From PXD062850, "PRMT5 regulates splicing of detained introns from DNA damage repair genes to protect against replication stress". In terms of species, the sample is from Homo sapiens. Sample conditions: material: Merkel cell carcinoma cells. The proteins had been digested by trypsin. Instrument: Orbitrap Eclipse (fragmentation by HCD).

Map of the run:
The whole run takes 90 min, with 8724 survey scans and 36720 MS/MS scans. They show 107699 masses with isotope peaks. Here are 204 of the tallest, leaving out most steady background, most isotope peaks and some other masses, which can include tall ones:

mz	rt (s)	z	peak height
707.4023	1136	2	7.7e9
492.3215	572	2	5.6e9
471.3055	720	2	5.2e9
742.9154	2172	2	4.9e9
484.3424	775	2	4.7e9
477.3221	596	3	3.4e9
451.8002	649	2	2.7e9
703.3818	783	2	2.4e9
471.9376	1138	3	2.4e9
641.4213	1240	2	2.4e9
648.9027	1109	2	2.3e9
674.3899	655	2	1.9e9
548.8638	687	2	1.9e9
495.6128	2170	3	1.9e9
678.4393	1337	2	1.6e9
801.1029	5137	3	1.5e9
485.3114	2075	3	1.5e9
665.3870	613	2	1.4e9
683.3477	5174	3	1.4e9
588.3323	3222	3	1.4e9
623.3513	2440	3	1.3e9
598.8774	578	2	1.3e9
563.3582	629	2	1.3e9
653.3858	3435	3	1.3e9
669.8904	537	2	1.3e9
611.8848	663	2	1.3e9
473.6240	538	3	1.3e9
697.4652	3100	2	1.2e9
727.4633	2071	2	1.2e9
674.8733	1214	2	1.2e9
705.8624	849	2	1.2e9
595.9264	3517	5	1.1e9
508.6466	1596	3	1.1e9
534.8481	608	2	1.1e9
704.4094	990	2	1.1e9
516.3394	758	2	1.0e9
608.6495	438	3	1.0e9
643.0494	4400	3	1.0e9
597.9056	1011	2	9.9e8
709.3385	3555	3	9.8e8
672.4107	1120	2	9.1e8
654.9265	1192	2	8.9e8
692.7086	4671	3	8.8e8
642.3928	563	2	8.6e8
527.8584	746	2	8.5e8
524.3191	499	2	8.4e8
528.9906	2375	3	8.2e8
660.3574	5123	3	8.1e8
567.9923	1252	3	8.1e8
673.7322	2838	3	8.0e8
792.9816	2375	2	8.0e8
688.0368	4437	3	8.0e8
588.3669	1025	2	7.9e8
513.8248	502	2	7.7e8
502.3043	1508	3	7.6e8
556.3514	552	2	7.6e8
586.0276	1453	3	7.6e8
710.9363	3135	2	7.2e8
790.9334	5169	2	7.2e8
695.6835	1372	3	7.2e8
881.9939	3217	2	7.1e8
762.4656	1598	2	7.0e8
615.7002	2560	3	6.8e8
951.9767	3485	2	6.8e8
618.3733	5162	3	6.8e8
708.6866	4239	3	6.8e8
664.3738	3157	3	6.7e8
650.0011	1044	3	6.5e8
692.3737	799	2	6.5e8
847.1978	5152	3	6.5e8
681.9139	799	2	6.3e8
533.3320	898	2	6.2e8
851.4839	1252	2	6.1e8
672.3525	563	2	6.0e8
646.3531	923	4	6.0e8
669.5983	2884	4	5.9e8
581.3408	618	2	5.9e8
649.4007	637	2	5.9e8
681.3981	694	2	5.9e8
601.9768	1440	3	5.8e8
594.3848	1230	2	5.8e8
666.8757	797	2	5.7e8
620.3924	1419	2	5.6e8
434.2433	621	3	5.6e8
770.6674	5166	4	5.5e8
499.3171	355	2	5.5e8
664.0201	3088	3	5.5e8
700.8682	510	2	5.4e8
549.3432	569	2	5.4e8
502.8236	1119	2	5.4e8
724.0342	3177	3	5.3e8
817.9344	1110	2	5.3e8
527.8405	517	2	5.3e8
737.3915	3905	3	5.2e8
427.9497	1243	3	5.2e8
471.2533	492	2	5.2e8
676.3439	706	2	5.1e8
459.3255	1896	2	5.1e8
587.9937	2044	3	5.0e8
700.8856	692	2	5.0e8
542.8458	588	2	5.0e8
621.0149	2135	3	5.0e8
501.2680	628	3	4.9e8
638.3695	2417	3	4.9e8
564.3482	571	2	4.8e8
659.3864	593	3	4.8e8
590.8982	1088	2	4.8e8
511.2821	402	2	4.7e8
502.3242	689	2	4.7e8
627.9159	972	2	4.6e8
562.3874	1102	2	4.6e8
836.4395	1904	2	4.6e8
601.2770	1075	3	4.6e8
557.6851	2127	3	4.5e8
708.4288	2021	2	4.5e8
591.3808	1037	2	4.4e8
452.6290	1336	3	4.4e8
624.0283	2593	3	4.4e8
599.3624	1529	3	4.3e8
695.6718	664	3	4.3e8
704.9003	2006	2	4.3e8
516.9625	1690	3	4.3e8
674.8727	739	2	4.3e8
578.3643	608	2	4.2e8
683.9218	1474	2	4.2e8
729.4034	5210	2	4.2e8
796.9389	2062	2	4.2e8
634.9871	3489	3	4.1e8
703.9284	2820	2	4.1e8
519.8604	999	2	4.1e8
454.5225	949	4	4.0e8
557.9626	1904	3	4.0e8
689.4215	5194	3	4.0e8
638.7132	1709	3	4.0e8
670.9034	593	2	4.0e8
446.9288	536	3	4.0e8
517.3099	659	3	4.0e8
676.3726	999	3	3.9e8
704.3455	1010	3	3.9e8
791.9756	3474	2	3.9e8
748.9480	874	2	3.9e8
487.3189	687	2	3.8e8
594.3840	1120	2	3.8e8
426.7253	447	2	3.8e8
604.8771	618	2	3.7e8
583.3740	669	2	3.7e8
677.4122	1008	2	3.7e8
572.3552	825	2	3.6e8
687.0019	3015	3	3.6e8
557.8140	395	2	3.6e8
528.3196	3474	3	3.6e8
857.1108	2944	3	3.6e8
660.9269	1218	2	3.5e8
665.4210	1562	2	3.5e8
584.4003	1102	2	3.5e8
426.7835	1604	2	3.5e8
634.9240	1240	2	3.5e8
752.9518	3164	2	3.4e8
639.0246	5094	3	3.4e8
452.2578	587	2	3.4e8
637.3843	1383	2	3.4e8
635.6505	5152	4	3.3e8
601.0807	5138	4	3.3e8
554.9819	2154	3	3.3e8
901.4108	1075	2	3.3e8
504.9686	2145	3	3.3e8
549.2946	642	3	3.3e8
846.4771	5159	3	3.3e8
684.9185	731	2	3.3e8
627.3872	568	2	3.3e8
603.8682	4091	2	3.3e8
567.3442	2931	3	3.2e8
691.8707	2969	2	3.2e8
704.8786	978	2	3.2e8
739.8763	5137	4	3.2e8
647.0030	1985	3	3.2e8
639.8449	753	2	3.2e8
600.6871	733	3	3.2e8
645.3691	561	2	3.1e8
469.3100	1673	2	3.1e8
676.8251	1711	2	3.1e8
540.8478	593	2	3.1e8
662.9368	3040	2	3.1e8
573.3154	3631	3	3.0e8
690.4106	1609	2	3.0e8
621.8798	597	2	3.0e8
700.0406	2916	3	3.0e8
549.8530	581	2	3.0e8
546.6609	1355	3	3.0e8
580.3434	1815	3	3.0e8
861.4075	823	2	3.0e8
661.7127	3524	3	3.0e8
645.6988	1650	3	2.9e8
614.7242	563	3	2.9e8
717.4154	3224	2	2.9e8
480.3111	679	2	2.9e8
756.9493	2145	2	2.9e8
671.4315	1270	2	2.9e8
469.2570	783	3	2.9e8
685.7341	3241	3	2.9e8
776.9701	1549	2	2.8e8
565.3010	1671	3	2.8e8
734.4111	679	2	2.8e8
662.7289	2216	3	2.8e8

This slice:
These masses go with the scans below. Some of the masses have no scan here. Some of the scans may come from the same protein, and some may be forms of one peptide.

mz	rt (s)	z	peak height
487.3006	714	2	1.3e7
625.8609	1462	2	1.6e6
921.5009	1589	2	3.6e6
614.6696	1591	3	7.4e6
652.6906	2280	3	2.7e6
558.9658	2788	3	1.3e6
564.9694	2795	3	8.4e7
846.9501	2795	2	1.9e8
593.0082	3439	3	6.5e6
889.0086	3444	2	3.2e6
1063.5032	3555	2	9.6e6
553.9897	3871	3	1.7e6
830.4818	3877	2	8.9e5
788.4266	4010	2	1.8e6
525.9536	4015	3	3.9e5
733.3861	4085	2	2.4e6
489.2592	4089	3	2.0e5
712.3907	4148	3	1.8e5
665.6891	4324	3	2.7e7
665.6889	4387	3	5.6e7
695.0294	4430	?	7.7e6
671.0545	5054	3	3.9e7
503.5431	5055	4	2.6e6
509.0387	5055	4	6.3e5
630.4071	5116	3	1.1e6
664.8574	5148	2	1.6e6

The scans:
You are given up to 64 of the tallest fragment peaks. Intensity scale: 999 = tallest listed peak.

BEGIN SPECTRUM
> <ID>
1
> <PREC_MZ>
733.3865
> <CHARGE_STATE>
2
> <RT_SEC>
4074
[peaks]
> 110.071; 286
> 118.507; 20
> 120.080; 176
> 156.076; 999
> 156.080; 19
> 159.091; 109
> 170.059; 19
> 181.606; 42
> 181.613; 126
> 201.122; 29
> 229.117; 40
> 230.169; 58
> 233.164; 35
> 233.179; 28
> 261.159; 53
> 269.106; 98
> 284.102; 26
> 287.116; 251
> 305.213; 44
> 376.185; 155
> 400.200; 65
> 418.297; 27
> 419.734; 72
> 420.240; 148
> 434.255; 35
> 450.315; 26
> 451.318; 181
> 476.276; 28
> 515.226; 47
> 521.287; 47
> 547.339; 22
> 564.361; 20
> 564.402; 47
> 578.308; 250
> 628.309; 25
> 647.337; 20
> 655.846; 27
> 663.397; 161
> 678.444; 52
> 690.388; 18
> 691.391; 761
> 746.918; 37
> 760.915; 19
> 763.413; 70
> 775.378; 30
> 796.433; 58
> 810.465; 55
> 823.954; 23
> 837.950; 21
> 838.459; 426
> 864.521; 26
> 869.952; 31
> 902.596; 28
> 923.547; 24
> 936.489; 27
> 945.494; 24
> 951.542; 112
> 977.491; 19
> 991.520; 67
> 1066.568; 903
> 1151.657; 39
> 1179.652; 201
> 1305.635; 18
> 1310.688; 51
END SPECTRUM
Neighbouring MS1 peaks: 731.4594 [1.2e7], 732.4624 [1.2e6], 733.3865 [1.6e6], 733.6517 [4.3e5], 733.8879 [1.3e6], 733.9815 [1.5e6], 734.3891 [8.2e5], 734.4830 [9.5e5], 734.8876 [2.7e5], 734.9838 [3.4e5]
Fragment ions:
- 156.076: y1 +H
- 287.116: y2 +M
- 400.200: y3 +L
- 515.226: y4 +D
- 628.309: y5 +L
- 775.378: y6 +F
- 420.240: b1 +[+304.2071]-D
- 521.287: b2 +T
- 578.308: b3 +G
- 691.391: b4 +I
- 838.459: b5 +F
- 951.542: b6 +L
- 1066.568: b7 +D
- 1179.652: b8 +L
- 1310.688: b9 +M
- 269.106: y2-H2O
- 663.397: a4
- 810.465: a5
- 923.547: a6
- 1151.657: a8
- 201.122: int. LD-CO
- 229.117: int. LD
- 233.164: int. IF-CO
- 261.159: int. IF
- 376.185: int. FLD
- 110.071: imm(H)
- 120.080: imm(F)
- 305.213: tag ion
Peptide candidates:
1) [+304.2071]-DTGIFLDLMH - 99%
Source protein: X-ray repair cross-complementing protein 6 (XRCC6, P12956)

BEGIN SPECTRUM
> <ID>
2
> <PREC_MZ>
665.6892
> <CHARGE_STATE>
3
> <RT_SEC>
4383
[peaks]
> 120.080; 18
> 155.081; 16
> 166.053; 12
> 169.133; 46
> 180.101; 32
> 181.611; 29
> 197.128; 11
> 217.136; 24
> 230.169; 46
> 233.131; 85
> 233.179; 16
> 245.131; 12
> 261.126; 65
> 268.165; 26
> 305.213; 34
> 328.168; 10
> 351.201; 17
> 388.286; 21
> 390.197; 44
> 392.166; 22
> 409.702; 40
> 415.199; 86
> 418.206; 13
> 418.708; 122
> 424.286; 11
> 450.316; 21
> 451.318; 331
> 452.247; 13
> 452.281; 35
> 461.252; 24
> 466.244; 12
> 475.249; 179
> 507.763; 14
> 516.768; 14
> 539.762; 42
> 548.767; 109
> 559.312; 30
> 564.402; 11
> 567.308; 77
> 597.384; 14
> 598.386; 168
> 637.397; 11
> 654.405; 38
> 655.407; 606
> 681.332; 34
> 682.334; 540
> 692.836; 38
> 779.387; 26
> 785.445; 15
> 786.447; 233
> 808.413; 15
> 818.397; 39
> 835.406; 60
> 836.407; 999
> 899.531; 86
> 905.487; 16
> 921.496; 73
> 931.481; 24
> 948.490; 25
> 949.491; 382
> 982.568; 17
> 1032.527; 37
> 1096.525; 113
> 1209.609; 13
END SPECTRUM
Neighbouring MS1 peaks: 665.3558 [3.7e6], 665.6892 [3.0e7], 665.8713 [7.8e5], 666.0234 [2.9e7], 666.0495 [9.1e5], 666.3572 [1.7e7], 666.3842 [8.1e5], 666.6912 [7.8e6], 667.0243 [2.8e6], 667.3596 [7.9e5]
Fragment ions:
- 451.318: y1 +K[+304.2071]
- 598.386: y2 +F
- 655.407: y3 +G
- 786.447: y4 +M
- 899.531: y5 +L
- 452.281: b1 +[+304.2071]-F
- 567.308: b2 +D
- 682.334: b3 +D
- 779.387: b4 +P
- 836.407: b5 +G
- 949.491: b6 +L
- 1096.525: b7 +M[+15.9949]
- 1209.609: b8 +L
- 637.397: y3-H2O
- 982.568: y6-CH4SO
- 818.397: b5-H2O
- 931.481: b6-H2O
- 1032.527: b7-CH4SO
- 424.286: a1
- 808.413: a5
- 921.496: a6
- 155.081: int. PG
- 217.136: int. LM-CO
- 233.131: int. LM[+15.9949]-CO
- 245.131: int. LM
- 261.126: int. LM[+15.9949]
- 268.165: int. PGL
- 392.166: int. M[+15.9949]LM
- 415.199: int. PGLM[+15.9949]
- 120.080: imm(F)
- 305.213: tag ion
Peptide candidates:
1) [+304.2071]-FDDPGLM[+15.9949]LMGFK[+304.2071] - 99%
Source protein: X-ray repair cross-complementing protein 6 (XRCC6, P12956)

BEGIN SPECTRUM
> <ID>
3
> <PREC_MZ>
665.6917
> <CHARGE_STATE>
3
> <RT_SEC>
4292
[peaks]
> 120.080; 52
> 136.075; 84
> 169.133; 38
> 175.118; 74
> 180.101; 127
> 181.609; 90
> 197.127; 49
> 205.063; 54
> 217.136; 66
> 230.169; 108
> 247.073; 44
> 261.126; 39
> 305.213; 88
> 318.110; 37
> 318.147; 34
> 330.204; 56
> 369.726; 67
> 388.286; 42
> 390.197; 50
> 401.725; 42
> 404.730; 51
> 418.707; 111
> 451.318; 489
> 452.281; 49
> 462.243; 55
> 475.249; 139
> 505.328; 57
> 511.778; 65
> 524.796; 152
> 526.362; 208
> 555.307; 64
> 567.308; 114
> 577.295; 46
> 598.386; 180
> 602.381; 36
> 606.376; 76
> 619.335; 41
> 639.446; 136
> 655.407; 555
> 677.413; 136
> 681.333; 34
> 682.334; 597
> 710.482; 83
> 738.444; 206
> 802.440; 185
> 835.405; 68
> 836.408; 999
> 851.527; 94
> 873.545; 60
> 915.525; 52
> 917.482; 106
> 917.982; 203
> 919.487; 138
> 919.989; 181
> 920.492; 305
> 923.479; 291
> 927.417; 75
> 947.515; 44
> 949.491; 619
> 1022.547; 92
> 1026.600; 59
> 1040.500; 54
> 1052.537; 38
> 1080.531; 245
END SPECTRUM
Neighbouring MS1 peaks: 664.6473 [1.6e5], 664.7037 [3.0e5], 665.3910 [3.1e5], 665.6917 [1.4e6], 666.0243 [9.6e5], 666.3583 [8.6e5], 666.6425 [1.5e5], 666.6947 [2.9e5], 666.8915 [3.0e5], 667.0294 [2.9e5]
The same precursor as scan 2, but 2 min earlier. A modification may sit on another residue here, which would move the fragments between the two sites. Recurring here: scan 2's b1, b2, b3, b5, b6, y1, y2 and y3.
Fragment ions:
- 451.318: y1 +K[+304.2071]
- 598.386: y2 +F
- 655.407: y3 +G
- 802.440: y4 +M[+15.9949]
- 401.725: y4^2
- 915.525: y5 +L
- 452.281: b1 +[+304.2071]-F
- 567.308: b2 +D
- 682.334: b3 +D
- 836.408: b5 +PG
- 949.491: b6 +L
- 1080.531: b7 +M
- 738.444: y4-CH4SO
- 369.726: y4-CH4SO^2
- 851.527: y5-CH4SO
- 1052.537: a7
- 205.063: int. M[+15.9949]G
- 261.126: int. LM[+15.9949]
- 318.147: int. LM[+15.9949]G
- 120.080: imm(F)
- 305.213: tag ion
Peptide candidates:
1) [+304.2071]-FDDPGLMLM[+15.9949]GFK[+304.2071] - 99%
Source protein: X-ray repair cross-complementing protein 6 (XRCC6, P12956)

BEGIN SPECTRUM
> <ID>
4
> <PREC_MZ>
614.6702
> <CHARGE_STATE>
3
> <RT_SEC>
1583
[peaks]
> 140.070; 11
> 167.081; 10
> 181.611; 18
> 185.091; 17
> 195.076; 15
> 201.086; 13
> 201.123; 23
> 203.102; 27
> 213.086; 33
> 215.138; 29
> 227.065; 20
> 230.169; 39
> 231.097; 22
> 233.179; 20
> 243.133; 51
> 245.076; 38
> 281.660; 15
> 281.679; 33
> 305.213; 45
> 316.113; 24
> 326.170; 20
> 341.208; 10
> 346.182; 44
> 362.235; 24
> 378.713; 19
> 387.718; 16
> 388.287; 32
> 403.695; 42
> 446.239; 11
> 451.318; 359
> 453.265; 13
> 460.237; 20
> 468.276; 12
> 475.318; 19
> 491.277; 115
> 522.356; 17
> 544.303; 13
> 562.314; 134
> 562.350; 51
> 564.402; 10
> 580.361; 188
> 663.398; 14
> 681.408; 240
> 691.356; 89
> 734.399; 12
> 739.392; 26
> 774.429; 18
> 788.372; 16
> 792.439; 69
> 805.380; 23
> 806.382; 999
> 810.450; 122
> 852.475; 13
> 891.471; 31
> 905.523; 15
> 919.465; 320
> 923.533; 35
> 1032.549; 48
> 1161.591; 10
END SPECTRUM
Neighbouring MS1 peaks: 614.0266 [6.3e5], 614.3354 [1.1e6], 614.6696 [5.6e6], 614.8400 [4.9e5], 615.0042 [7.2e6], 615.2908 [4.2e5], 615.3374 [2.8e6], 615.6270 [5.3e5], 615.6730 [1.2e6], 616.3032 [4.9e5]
Fragment ions:
- 451.318: y1 +K[+304.2071]
- 580.361: y2 +E
- 681.408: y3 +T
- 341.208: y3^2
- 810.450: y4 +E
- 923.533: y5 +L
- 362.235: b1 +[+304.2071]-G
- 491.277: b2 +E
- 562.314: b3 +A
- 691.356: b4 +E
- 806.382: b5 +D
- 919.465: b6 +I
- 1032.549: b7 +L
- 1161.591: b8 +E
- 562.350: y2-H2O
- 281.679: y2-H2O^2
- 663.398: y3-H2O
- 792.439: y4-H2O
- 905.523: y5-H2O
- 453.265: y5-H2O^2
- 544.303: b3-H2O
- 788.372: b5-H2O
- 891.471: a6
- 201.086: int. EA
- 203.102: int. ET-CO
- 213.086: int. ET-H2O
- 215.138: int. LE-CO
- 227.065: int. ED-H2O
- 231.097: int. ET
- 243.133: int. LE
- 245.076: int. ED
- 316.113: int. AED
- 305.213: tag ion
Peptide candidates:
1) [+304.2071]-GEAEDILETEK[+304.2071] - 99%
Source protein: Plasminogen receptor (KT) (PLGRKT, Q9HBL7)

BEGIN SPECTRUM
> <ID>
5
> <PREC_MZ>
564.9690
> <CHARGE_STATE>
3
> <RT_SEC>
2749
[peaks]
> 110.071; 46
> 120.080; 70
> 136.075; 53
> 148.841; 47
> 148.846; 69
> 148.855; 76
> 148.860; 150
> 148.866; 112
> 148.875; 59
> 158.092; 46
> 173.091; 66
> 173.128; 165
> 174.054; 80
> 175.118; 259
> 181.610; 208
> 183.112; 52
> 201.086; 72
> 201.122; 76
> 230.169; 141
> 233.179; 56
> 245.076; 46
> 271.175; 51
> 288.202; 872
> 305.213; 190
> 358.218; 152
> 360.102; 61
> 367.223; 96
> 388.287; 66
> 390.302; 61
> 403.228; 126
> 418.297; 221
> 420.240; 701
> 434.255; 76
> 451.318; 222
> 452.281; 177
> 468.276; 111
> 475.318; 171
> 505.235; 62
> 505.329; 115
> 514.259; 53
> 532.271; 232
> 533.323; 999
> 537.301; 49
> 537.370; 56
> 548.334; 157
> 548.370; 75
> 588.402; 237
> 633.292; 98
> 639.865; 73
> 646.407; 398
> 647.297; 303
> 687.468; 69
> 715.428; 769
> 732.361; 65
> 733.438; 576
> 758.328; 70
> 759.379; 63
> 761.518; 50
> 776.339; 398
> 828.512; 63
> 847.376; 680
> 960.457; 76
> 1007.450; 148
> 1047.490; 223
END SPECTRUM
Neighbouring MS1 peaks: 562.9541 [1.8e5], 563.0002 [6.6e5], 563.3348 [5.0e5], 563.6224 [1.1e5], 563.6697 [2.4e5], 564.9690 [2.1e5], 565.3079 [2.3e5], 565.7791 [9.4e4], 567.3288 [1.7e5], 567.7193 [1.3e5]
Fragment ions:
- 175.118: y1 +R
- 288.202: y2 +L
- 403.228: y3 +D
- 532.271: y4 +E
- 647.297: y5 +D
- 776.339: y6 +E
- 847.376: y7 +A
- 960.457: y8 +I
- 1047.490: y9 +S
- 420.240: b1 +[+304.2071]-D
- 533.323: b2 +I
- 646.407: b3 +I
- 733.438: b4 +S
- 158.092: y1-NH3
- 271.175: y2-NH3
- 514.259: y4-H2O
- 758.328: y6-H2O
- 715.428: b4-H2O
- 828.512: b5-H2O
- 505.329: a2
- 173.091: int. AE-CO
- 173.128: int. IS-CO
- 183.112: int. IS-H2O
- 201.086: int. AE
- 201.122: int. IS
- 245.076: int. ED
- 360.102: int. DED
- 305.213: tag ion
Peptide candidates:
1) [+304.2071]-DIISIAEDEDLR - 99%
Source protein: X-ray repair cross-complementing protein 6 (XRCC6, P12956)

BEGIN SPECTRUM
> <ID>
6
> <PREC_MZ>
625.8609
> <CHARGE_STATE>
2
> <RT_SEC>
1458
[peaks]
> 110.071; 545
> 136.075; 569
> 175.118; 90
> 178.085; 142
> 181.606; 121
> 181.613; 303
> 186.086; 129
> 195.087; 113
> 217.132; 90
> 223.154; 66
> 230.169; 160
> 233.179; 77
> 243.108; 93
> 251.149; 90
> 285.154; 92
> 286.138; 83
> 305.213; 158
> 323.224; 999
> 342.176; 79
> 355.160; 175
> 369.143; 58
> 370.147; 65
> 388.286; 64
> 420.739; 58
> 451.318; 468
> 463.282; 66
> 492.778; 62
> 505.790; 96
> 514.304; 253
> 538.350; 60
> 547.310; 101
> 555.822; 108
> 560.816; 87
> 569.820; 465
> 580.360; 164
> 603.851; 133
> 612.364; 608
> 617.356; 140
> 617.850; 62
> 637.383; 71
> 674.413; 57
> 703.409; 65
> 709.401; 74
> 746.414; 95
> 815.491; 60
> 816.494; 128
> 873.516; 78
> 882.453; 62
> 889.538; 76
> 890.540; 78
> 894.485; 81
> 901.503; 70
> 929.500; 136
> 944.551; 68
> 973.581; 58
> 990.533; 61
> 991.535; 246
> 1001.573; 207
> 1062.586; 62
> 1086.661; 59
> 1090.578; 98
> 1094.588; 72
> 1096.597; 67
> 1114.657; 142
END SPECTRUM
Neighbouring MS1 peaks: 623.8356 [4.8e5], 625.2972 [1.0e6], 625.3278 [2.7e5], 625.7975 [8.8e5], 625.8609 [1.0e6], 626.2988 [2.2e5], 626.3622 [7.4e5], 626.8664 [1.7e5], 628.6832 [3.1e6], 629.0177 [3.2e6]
Fragment ions: none made
Peptide candidates: unidentified

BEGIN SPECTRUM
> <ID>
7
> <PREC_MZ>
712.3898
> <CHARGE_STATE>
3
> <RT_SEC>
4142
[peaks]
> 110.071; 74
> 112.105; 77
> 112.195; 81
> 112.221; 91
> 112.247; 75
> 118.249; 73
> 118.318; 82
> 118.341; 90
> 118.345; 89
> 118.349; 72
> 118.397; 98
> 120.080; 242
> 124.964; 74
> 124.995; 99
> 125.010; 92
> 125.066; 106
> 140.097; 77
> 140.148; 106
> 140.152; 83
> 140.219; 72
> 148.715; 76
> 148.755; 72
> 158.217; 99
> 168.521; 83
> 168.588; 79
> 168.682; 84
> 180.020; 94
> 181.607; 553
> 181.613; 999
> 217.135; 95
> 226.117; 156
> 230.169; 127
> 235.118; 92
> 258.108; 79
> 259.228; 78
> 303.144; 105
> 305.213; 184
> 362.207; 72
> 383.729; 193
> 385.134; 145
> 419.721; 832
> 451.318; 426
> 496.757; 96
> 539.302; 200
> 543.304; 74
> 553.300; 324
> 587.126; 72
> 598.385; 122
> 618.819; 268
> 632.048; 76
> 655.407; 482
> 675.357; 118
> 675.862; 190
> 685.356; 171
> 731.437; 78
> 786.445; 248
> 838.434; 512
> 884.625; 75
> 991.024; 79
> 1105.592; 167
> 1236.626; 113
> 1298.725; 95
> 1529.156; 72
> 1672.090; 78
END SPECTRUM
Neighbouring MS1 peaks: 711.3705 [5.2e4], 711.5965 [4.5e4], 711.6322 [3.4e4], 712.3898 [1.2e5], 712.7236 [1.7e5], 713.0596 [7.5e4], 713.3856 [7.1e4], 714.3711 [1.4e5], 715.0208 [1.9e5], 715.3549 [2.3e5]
Compared with scan 3, this peptide measures about 140.09 Da heavier. Recurring here: that scan's y1, y2 and y3.
Fragment ions:
- 451.318: y1 +K[+304.2071]
- 598.385: y2 +F
- 655.407: y3 +G
- 786.445: y4 +M
- 362.207: b3^2 +[+304.2071]-RFD
- 838.434: b4 +D
- 419.721: b4^2
- 496.757: b6^2 +PG
- 1105.592: b7 +L
- 553.300: b7^2
- 1236.626: b8 +M
- 618.819: b8^2
- 675.357: b9^2 +L
- 385.134: int. DDPG
- 120.080: imm(F)
- 305.213: tag ion
- 675.862: b9^2 M+1
Peptide candidates:
1) [+304.2071]-RFDDPGLMLMGFK[+304.2071] - 99%
Source protein: X-ray repair cross-complementing protein 6 (XRCC6, P12956)

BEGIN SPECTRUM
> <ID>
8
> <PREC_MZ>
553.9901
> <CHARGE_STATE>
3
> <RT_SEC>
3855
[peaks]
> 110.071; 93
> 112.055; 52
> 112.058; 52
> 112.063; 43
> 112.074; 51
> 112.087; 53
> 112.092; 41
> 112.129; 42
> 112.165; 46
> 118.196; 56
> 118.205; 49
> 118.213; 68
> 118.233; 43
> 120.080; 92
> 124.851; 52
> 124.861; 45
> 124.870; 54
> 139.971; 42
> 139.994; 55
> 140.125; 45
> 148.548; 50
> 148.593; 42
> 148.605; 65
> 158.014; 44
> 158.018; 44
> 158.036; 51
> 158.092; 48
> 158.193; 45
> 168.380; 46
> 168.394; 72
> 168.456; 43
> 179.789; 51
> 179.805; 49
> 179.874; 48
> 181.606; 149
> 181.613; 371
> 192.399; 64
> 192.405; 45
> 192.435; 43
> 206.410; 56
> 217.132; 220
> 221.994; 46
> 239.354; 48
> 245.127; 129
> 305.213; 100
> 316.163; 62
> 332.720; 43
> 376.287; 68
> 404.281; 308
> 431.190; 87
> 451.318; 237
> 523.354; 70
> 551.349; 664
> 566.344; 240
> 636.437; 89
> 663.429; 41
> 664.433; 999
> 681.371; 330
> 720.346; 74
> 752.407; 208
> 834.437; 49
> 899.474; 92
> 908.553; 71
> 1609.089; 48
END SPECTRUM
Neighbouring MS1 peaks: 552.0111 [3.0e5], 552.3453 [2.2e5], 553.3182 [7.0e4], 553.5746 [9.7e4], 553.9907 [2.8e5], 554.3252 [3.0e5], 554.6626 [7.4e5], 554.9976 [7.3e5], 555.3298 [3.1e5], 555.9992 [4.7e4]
Fragment ions:
- 451.318: y1 +K[+304.2071]
- 566.344: y2 +D
- 681.371: y3 +D
- 752.407: y4 +A
- 899.474: y5 +F
- 404.281: b1 +[+304.2071]-V
- 551.349: b2 +F
- 664.433: b3 +L
- 908.553: b5 +PF
- 376.287: a1
- 523.354: a2
- 636.437: a3
- 217.132: int. PF-CO
- 245.127: int. PF
- 316.163: int. PFA
- 431.190: int. PFAD
- 120.080: imm(F)
- 305.213: tag ion
Peptide candidates:
1) [+304.2071]-VFLPFADDK[+304.2071] - 99%
Source protein: X-ray repair cross-complementing protein 6 (XRCC6, P12956)

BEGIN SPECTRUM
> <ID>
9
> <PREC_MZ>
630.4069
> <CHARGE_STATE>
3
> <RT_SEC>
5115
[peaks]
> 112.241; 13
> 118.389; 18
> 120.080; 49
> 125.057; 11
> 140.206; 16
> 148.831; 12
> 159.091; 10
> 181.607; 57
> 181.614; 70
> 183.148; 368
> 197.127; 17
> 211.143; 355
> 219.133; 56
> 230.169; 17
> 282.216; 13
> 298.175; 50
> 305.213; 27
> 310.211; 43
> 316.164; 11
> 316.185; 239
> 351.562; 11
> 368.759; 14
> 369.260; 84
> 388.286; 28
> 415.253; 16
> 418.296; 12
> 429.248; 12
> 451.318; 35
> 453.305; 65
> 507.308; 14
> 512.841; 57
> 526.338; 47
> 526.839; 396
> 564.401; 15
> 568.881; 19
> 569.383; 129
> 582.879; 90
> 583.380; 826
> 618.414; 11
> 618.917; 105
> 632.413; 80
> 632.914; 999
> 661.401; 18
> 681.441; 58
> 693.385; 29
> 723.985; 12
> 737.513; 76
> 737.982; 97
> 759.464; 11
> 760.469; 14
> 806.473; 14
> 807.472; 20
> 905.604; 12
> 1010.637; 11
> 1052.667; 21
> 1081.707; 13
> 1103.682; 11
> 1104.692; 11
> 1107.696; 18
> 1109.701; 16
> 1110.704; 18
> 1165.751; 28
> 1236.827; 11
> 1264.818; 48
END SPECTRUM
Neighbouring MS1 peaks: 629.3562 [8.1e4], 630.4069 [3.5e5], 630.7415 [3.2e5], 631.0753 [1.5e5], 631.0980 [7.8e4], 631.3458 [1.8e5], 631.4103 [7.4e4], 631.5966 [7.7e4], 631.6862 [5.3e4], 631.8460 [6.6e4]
Fragment ions:
- 219.133: y2 +LS
- 316.185: y3 +P
- 415.253: y4 +V
- 737.513: b1 +[+304.2071]-K[+304.2071]
- 369.260: b1^2
- 905.604: b3 +PA
- 453.305: b3^2
- 1052.667: b4 +F
- 526.839: b4^2
- 1165.751: b5 +L
- 583.380: b5^2
- 1264.818: b6 +V
- 632.914: b6^2
- 681.441: b7^2 +P
- 737.982: b8^2 +I
- 298.175: y3-H2O
- 1236.827: a6
- 183.148: int. PI-CO
- 197.127: int. VP
- 211.143: int. PI
- 310.211: int. LVP
- 316.164: int. PAF
- 429.248: int. PAFL
- 120.080: imm(F)
- 305.213: tag ion
Peptide candidates:
1) [+304.2071]-K[+304.2071]PAFLVPIVPLS - 99%
Source protein: Plasminogen receptor (KT) (PLGRKT, Q9HBL7)

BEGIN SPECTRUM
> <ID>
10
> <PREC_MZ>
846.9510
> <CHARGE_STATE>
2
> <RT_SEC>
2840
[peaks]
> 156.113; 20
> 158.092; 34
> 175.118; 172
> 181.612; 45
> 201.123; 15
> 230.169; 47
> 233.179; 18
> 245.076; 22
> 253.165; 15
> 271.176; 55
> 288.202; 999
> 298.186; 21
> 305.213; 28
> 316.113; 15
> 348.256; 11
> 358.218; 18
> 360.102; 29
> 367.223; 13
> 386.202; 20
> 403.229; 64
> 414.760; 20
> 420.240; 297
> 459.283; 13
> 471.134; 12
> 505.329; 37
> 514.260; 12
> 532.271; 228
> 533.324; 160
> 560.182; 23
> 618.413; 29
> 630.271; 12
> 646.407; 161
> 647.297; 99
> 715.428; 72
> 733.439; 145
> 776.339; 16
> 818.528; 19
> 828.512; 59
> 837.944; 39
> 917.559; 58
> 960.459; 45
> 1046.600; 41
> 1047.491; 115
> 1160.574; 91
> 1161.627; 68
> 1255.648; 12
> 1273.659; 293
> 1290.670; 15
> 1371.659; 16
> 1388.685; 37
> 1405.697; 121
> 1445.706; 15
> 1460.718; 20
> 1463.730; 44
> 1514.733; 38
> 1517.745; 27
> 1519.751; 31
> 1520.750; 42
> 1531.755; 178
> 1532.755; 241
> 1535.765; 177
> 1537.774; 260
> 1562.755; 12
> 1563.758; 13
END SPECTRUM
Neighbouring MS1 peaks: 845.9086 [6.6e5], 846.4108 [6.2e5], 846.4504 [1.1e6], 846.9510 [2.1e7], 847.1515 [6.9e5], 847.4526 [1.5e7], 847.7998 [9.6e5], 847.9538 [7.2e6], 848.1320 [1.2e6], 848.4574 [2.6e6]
Same neutral mass as scan 5, in a different charge state, but 2 min later. Recurring here: that scan's y1, y2, y3, y4, y5, y6, y8 and y9.
Fragment ions:
- 175.118: y1 +R
- 288.202: y2 +L
- 403.229: y3 +D
- 532.271: y4 +E
- 647.297: y5 +D
- 776.339: y6 +E
- 960.459: y8 +IA
- 1047.491: y9 +S
- 1160.574: y10 +I
- 1273.659: y11 +I
- 420.240: b1 +[+304.2071]-D
- 533.324: b2 +I
- 646.407: b3 +I
- 733.439: b4 +S
- 917.559: b6 +IA
- 1046.600: b7 +E
- 1161.627: b8 +D
- 1290.670: b9 +E
- 1405.697: b10 +D
- 158.092: y1-NH3
- 271.176: y2-NH3
- 386.202: y3-NH3
- 514.260: y4-H2O
- 630.271: y5-NH3
- 1255.648: y11-H2O
- 715.428: b4-H2O
- 828.512: b5-H2O
- 505.329: a2
- 618.413: a3
- 837.944: prec-H2O^2
- 201.123: int. IS
- 245.076: int. ED
- 316.113: int. AED
- 360.102: int. DED
- 305.213: tag ion
Peptide candidates:
1) [+304.2071]-DIISIAEDEDLR - 99%
Source protein: X-ray repair cross-complementing protein 6 (XRCC6, P12956)

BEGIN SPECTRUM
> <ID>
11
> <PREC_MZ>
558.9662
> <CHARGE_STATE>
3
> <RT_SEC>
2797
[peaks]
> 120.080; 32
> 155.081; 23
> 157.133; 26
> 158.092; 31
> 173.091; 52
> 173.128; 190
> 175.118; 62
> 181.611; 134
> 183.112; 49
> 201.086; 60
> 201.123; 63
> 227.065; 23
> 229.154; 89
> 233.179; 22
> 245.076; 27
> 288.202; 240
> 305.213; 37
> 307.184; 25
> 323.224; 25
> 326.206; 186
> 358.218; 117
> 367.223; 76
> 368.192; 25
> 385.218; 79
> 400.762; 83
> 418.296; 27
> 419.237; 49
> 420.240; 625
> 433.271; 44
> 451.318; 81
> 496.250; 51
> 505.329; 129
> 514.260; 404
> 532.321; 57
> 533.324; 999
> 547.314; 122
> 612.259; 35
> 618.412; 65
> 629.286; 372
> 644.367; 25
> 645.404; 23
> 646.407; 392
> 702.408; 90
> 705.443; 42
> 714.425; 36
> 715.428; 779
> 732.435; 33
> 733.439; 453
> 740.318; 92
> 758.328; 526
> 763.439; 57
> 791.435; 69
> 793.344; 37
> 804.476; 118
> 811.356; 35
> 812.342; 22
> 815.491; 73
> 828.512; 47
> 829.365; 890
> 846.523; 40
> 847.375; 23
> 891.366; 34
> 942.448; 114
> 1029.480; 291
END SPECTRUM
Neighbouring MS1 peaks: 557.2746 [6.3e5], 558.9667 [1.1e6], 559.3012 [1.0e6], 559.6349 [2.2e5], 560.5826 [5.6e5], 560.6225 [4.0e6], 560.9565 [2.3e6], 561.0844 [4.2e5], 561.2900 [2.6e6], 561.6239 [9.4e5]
Against scan 5, this peptide measures about 18.01 Da lighter. Shared peaks include that scan's b1, b2, b3, b4, y1 and y2. Shifted by that mass: scan 5's y3 to 385.218, y4 to 514.260, y5 to 629.286, y6 to 758.328, y7 to 829.365.
Fragment ions:
- 175.118: y1 +R
- 288.202: y2 +L
- 385.218: y3 +D[-18.0106]
- 514.260: y4 +E
- 629.286: y5 +D
- 758.328: y6 +E
- 829.365: y7 +A
- 942.448: y8 +I
- 1029.480: y9 +S
- 420.240: b1 +[+304.2071]-D
- 533.324: b2 +I
- 646.407: b3 +I
- 733.439: b4 +S
- 846.523: b5 +I
- 158.092: y1-NH3
- 368.192: y3-NH3
- 496.250: y4-H2O
- 612.259: y5-NH3
- 740.318: y6-H2O
- 811.356: y7-H2O
- 812.342: y7-NH3
- 715.428: b4-H2O
- 828.512: b5-H2O
- 505.329: a2
- 618.412: a3
- 705.443: a4
- 173.091: int. AE-CO
- 173.128: int. IS-CO
- 183.112: int. IS-H2O
- 201.086: int. AE
- 201.123: int. IS
- 227.065: int. ED[-18.0106]
- 245.076: int. ED
- 305.213: tag ion
Peptide candidates:
1) [+304.2071]-DIISIAEDED[-18.0106]LR - 90%
Source protein: X-ray repair cross-complementing protein 6 (XRCC6, P12956)

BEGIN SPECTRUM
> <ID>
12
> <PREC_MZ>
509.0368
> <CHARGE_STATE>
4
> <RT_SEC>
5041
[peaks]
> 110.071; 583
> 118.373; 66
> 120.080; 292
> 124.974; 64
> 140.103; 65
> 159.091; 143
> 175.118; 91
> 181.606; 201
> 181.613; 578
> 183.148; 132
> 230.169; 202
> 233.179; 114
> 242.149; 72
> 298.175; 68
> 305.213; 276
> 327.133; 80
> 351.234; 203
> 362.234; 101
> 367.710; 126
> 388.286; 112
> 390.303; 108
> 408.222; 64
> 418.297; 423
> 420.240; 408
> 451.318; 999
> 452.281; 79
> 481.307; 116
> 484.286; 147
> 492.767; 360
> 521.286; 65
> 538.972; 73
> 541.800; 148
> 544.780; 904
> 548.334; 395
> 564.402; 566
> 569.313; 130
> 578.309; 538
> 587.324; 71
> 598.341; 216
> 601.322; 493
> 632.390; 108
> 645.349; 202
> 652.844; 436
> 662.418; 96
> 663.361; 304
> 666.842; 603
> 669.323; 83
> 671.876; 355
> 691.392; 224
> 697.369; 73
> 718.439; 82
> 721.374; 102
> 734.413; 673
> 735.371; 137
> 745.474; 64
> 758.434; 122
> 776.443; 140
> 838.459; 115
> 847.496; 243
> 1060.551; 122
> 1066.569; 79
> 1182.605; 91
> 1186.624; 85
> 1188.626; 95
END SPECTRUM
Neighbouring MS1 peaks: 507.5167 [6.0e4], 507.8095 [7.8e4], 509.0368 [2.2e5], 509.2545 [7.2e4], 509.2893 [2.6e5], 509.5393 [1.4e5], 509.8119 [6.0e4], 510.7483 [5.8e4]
Fragment ions: none made
Peptide candidates: unknown

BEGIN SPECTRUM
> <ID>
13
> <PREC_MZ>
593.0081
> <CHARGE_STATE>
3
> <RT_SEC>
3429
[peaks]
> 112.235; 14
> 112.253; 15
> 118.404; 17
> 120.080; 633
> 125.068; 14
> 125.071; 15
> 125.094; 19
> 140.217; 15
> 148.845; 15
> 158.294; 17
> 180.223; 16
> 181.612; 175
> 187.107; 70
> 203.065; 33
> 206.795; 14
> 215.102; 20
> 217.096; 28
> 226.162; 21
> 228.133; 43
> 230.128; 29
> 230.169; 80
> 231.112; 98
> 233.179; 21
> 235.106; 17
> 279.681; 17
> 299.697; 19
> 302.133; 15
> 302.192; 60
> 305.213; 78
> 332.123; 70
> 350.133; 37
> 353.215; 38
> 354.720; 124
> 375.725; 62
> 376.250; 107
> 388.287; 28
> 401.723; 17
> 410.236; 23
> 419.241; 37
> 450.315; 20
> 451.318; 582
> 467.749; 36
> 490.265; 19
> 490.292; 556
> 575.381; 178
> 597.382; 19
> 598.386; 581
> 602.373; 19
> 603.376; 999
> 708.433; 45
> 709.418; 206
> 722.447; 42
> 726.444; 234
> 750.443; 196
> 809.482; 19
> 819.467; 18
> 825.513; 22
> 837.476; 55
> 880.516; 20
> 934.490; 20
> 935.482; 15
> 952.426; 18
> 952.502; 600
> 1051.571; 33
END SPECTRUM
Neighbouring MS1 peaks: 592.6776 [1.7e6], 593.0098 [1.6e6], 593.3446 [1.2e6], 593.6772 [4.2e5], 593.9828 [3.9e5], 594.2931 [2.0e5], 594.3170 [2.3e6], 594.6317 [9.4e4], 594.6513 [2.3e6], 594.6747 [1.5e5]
Fragment ions:
- 451.318: y1 +K[+304.2071]
- 226.162: y1^2
- 598.386: y2 +F
- 299.697: y2^2
- 726.444: y3 +Q
- 825.513: y4 +V
- 376.250: b1 +[+304.2071]-A
- 490.292: b2 +N
- 603.376: b3 +L
- 750.443: b4 +F
- 837.476: b5 +S
- 952.502: b6 +D
- 1051.571: b7 +V
- 708.433: y3-H2O
- 709.418: y3-NH3
- 819.467: b5-H2O
- 934.490: b6-H2O
- 935.482: b6-NH3
- 575.381: a3
- 722.447: a4
- 809.482: a5
- 187.107: int. DV-CO
- 203.065: int. SD
- 215.102: int. DV
- 217.096: int. FS-H2O
- 228.133: int. NL
- 235.106: int. FS
- 302.133: int. SDV
- 332.123: int. FSD-H2O
- 350.133: int. FSD
- 120.080: imm(F)
- 305.213: tag ion
Peptide candidates:
1) [+304.2071]-ANLFSDVQFK[+304.2071] - 99%
Source protein: X-ray repair cross-complementing protein 6 (XRCC6, P12956)

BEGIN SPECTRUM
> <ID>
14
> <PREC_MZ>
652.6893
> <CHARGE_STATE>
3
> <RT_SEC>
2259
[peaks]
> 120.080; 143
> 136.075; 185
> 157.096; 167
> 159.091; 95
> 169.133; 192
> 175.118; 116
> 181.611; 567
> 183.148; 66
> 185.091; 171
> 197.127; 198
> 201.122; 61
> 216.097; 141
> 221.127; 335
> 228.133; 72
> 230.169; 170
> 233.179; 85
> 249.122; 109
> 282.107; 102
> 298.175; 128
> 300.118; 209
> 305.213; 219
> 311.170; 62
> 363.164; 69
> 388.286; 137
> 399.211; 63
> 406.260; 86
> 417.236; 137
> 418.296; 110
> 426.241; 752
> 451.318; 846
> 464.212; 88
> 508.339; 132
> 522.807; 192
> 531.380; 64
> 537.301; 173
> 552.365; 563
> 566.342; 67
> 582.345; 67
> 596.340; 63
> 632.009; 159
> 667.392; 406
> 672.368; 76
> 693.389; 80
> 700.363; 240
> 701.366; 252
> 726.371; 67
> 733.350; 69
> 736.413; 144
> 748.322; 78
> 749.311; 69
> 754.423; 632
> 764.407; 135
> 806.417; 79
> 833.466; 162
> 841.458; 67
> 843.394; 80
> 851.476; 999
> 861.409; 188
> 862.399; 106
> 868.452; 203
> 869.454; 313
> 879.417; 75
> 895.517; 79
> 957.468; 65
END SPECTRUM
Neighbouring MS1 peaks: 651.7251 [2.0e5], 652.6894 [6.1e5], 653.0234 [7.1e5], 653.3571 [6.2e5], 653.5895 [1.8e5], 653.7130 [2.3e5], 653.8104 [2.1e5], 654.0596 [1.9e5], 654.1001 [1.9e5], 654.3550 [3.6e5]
Fragment ions:
- 451.318: y1 +K[+304.2071]
- 552.365: y2 +T
- 667.392: y3 +D
- 754.423: y4 +S
- 851.476: y5 +P
- 426.241: y5^2
- 249.122: b2 +TF
- 363.164: b3 +N
- 464.212: b4 +T
- 879.417: b9
- 736.413: y4-H2O
- 833.466: y5-H2O
- 417.236: y5-H2O^2
- 748.322: b8-H2O
- 749.311: b8-NH3
- 861.409: b9-H2O
- 862.399: b9-NH3
- 221.127: a2
- 157.096: int. PS-CO
- 185.091: int. PS
- 216.097: int. NT
- 228.133: int. GGL
- 282.107: int. PSD-H2O
- 298.175: int. LPS
- 300.118: int. PSD
- 120.080: imm(F)
- 305.213: tag ion
Peptide candidates:
1) TFNTSTGGLLLPSDTK[+304.2071] - 99%
Source protein: X-ray repair cross-complementing protein 6 (XRCC6, P12956)

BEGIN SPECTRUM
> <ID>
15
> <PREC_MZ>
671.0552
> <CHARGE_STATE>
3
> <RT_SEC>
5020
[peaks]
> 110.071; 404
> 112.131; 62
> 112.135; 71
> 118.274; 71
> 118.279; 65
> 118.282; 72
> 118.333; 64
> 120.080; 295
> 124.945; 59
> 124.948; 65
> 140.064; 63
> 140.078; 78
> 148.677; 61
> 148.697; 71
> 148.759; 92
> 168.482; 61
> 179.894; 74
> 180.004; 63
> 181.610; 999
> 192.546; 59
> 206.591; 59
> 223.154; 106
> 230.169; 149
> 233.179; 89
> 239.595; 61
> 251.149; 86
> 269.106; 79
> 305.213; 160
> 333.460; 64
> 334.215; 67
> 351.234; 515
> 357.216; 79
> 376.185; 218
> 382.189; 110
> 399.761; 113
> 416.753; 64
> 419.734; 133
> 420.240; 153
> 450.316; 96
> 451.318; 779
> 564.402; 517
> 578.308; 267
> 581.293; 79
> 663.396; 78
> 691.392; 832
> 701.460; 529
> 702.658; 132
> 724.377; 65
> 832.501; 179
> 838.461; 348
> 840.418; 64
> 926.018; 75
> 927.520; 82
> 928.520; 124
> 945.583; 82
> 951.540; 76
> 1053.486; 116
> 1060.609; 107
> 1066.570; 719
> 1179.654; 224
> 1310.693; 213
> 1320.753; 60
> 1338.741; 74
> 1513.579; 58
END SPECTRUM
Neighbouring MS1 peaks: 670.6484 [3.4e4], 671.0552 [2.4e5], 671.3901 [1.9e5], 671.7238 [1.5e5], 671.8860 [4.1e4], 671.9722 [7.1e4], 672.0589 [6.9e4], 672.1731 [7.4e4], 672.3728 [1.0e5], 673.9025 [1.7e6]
Compared with scan 1, this peptide measures about 545.39 Da heavier. The peaks in common include that scan's b1, b3, b4, b5, b6, b7, b8 and b9. Moved by the same mass: scan 1's y1 to 701.460 (y3 here), y2 to 832.501 (y4 here), y3 to 945.583 (y5 here), y4 to 1060.609 (y6 here), y6 to 1320.753 (y8 here).
Fragment ions:
- 451.318: y1 +K[+304.2071]
- 564.402: y2 +L
- 701.460: y3 +H
- 351.234: y3^2
- 832.501: y4 +M
- 416.753: y4^2
- 945.583: y5 +L
- 1060.609: y6 +D
- 1320.753: y8 +FL
- 420.240: b1 +[+304.2071]-D
- 578.308: b3 +TG
- 691.392: b4 +I
- 838.461: b5 +F
- 951.540: b6 +L
- 1066.570: b7 +D
- 1179.654: b8 +L
- 1310.693: b9 +M
- 724.377: b10^2 +H
- 663.396: a4
- 223.154: int. HL-CO
- 251.149: int. HL
- 269.106: int. MH
- 376.185: int. FLD
- 382.189: int. LMH
- 110.071: imm(H)
- 120.080: imm(F)
- 305.213: tag ion
Peptide candidates:
1) [+304.2071]-DTGIFLDLMHLK[+304.2071] - 99%
Source protein: X-ray repair cross-complementing protein 6 (XRCC6, P12956)

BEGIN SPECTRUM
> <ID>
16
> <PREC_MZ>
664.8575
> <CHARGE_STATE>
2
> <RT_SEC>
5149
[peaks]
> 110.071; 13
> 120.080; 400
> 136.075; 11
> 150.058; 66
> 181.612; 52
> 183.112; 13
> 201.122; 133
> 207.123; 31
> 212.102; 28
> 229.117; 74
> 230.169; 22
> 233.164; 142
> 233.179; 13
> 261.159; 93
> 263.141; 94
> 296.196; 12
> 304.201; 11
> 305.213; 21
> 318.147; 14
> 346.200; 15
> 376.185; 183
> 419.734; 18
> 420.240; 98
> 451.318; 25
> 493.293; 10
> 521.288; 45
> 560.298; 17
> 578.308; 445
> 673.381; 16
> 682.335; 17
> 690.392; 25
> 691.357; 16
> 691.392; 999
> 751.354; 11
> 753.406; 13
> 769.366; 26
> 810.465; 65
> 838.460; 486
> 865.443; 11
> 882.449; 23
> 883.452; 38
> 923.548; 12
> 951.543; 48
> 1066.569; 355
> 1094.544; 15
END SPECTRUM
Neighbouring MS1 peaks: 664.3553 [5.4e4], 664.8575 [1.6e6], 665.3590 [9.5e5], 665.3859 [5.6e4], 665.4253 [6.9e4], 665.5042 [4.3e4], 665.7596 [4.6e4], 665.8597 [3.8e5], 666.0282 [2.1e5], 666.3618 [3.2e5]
Against scan 1, the neutral mass is about 137.06 Da lighter. The peaks in common include scan 1's b1, b2, b3, b4, b5, b6 and b7. Moved by the same mass: that scan's y2 to 150.058 (y1 here), y3 to 263.141 (y2 here).
Fragment ions:
- 150.058: y1 +M
- 263.141: y2 +L
- 420.240: b1 +[+304.2071]-D
- 521.288: b2 +T
- 578.308: b3 +G
- 691.392: b4 +I
- 838.460: b5 +F
- 951.543: b6 +L
- 1066.569: b7 +D
- 560.298: b3-H2O
- 673.381: b4-H2O
- 493.293: a2
- 810.465: a5
- 923.548: a6
- 201.122: int. LD-CO
- 229.117: int. LD
- 233.164: int. IF-CO
- 261.159: int. IF
- 376.185: int. FLD
- 120.080: imm(F)
- 305.213: tag ion
Peptide candidates:
1) [+304.2071]-DTGIFLDLM - 99%
Source protein: X-ray repair cross-complementing protein 6 (XRCC6, P12956)

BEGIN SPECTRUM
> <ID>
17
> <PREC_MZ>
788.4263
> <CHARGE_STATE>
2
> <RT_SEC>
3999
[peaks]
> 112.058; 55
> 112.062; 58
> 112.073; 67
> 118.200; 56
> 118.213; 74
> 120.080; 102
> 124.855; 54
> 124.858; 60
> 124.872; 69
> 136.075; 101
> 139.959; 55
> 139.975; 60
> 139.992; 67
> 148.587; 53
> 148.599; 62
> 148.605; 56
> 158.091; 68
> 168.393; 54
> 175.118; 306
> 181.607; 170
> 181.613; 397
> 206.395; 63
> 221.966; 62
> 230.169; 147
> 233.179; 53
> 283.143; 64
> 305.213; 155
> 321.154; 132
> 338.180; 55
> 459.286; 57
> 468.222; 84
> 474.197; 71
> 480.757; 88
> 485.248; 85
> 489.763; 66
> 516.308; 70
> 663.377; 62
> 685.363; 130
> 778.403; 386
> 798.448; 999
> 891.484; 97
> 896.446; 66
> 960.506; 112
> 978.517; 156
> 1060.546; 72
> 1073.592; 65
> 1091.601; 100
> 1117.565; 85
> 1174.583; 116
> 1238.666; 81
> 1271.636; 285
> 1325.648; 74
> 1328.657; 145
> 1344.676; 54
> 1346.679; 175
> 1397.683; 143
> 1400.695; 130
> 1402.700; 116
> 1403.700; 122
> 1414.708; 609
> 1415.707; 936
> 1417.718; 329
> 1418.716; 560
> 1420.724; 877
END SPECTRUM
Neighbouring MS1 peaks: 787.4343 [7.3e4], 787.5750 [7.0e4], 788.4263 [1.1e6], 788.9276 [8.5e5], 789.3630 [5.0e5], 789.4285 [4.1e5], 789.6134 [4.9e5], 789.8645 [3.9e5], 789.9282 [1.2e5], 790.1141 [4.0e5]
Fragment ions:
- 175.118: y1 +R
- 338.180: y2 +Y
- 485.248: y3 +F
- 685.363: y5 +SL
- 798.448: y6 +I
- 1060.546: y8 +FD
- 1117.565: y9 +G
- 1174.583: y10 +G
- 459.286: b2 +[+304.2071]-PG
- 516.308: b3 +G
- 663.377: b4 +F
- 778.403: b5 +D
- 891.484: b6 +I
- 978.517: b7 +S
- 1091.601: b8 +L
- 1238.666: b9 +F
- 158.091: y1-NH3
- 321.154: y2-NH3
- 468.222: y3-NH3
- 896.446: y7-NH3
- 960.506: b7-H2O
- 1073.592: b8-H2O
- 120.080: imm(F)
- 136.075: imm(Y)
- 305.213: tag ion
Peptide candidates:
1) [+304.2071]-PGGFDISLFYR - 99%
Source protein: X-ray repair cross-complementing protein 6 (XRCC6, P12956)

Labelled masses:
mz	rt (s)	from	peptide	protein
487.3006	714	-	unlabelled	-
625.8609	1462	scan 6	unlabelled	-
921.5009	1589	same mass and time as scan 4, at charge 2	[+304.2071]-GEAEDILETEK[+304.2071]	PLGRKT
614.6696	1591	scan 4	[+304.2071]-GEAEDILETEK[+304.2071]	PLGRKT
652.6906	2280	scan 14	TFNTSTGGLLLPSDTK[+304.2071]	XRCC6
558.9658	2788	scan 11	[+304.2071]-DIISIAEDED[-18.0106]LR	XRCC6
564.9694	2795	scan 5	[+304.2071]-DIISIAEDEDLR	XRCC6
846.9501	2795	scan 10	[+304.2071]-DIISIAEDEDLR	XRCC6
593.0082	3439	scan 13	[+304.2071]-ANLFSDVQFK[+304.2071]	XRCC6
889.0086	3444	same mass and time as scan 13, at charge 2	[+304.2071]-ANLFSDVQFK[+304.2071]	XRCC6
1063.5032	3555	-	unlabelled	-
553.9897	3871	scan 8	[+304.2071]-VFLPFADDK[+304.2071]	XRCC6
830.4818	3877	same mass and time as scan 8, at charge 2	[+304.2071]-VFLPFADDK[+304.2071]	XRCC6
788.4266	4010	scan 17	[+304.2071]-PGGFDISLFYR	XRCC6
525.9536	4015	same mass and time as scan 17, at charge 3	[+304.2071]-PGGFDISLFYR	XRCC6
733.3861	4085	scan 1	[+304.2071]-DTGIFLDLMH	XRCC6
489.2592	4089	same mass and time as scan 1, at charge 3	[+304.2071]-DTGIFLDLMH	XRCC6
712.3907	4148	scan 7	[+304.2071]-RFDDPGLMLMGFK[+304.2071]	XRCC6
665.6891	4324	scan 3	[+304.2071]-FDDPGLMLM[+15.9949]GFK[+304.2071]	XRCC6
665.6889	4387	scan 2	[+304.2071]-FDDPGLM[+15.9949]LMGFK[+304.2071]	XRCC6
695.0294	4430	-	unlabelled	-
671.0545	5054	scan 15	[+304.2071]-DTGIFLDLMHLK[+304.2071]	XRCC6
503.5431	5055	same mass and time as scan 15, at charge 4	[+304.2071]-DTGIFLDLMHLK[+304.2071]	XRCC6
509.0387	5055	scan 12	unlabelled	-
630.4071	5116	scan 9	[+304.2071]-K[+304.2071]PAFLVPIVPLS	PLGRKT
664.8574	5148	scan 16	[+304.2071]-DTGIFLDLM	XRCC6

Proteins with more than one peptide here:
- Scans 1, 2, 3, 5, 7, 8, 10, 11, 13, 14, 15, 16 and 17: 10 peptides of X-ray repair cross-complementing protein 6 (XRCC6, P12956). These scans cover residues 151-160, 195-206, 208-230, 302-317, 339-351 and 435-443 of its 609 residues.
- Scans 4 and 9: 2 peptides of Plasminogen receptor (KT) (PLGRKT, Q9HBL7). These scans cover residues 77-88 and 108-118 of its 147 residues.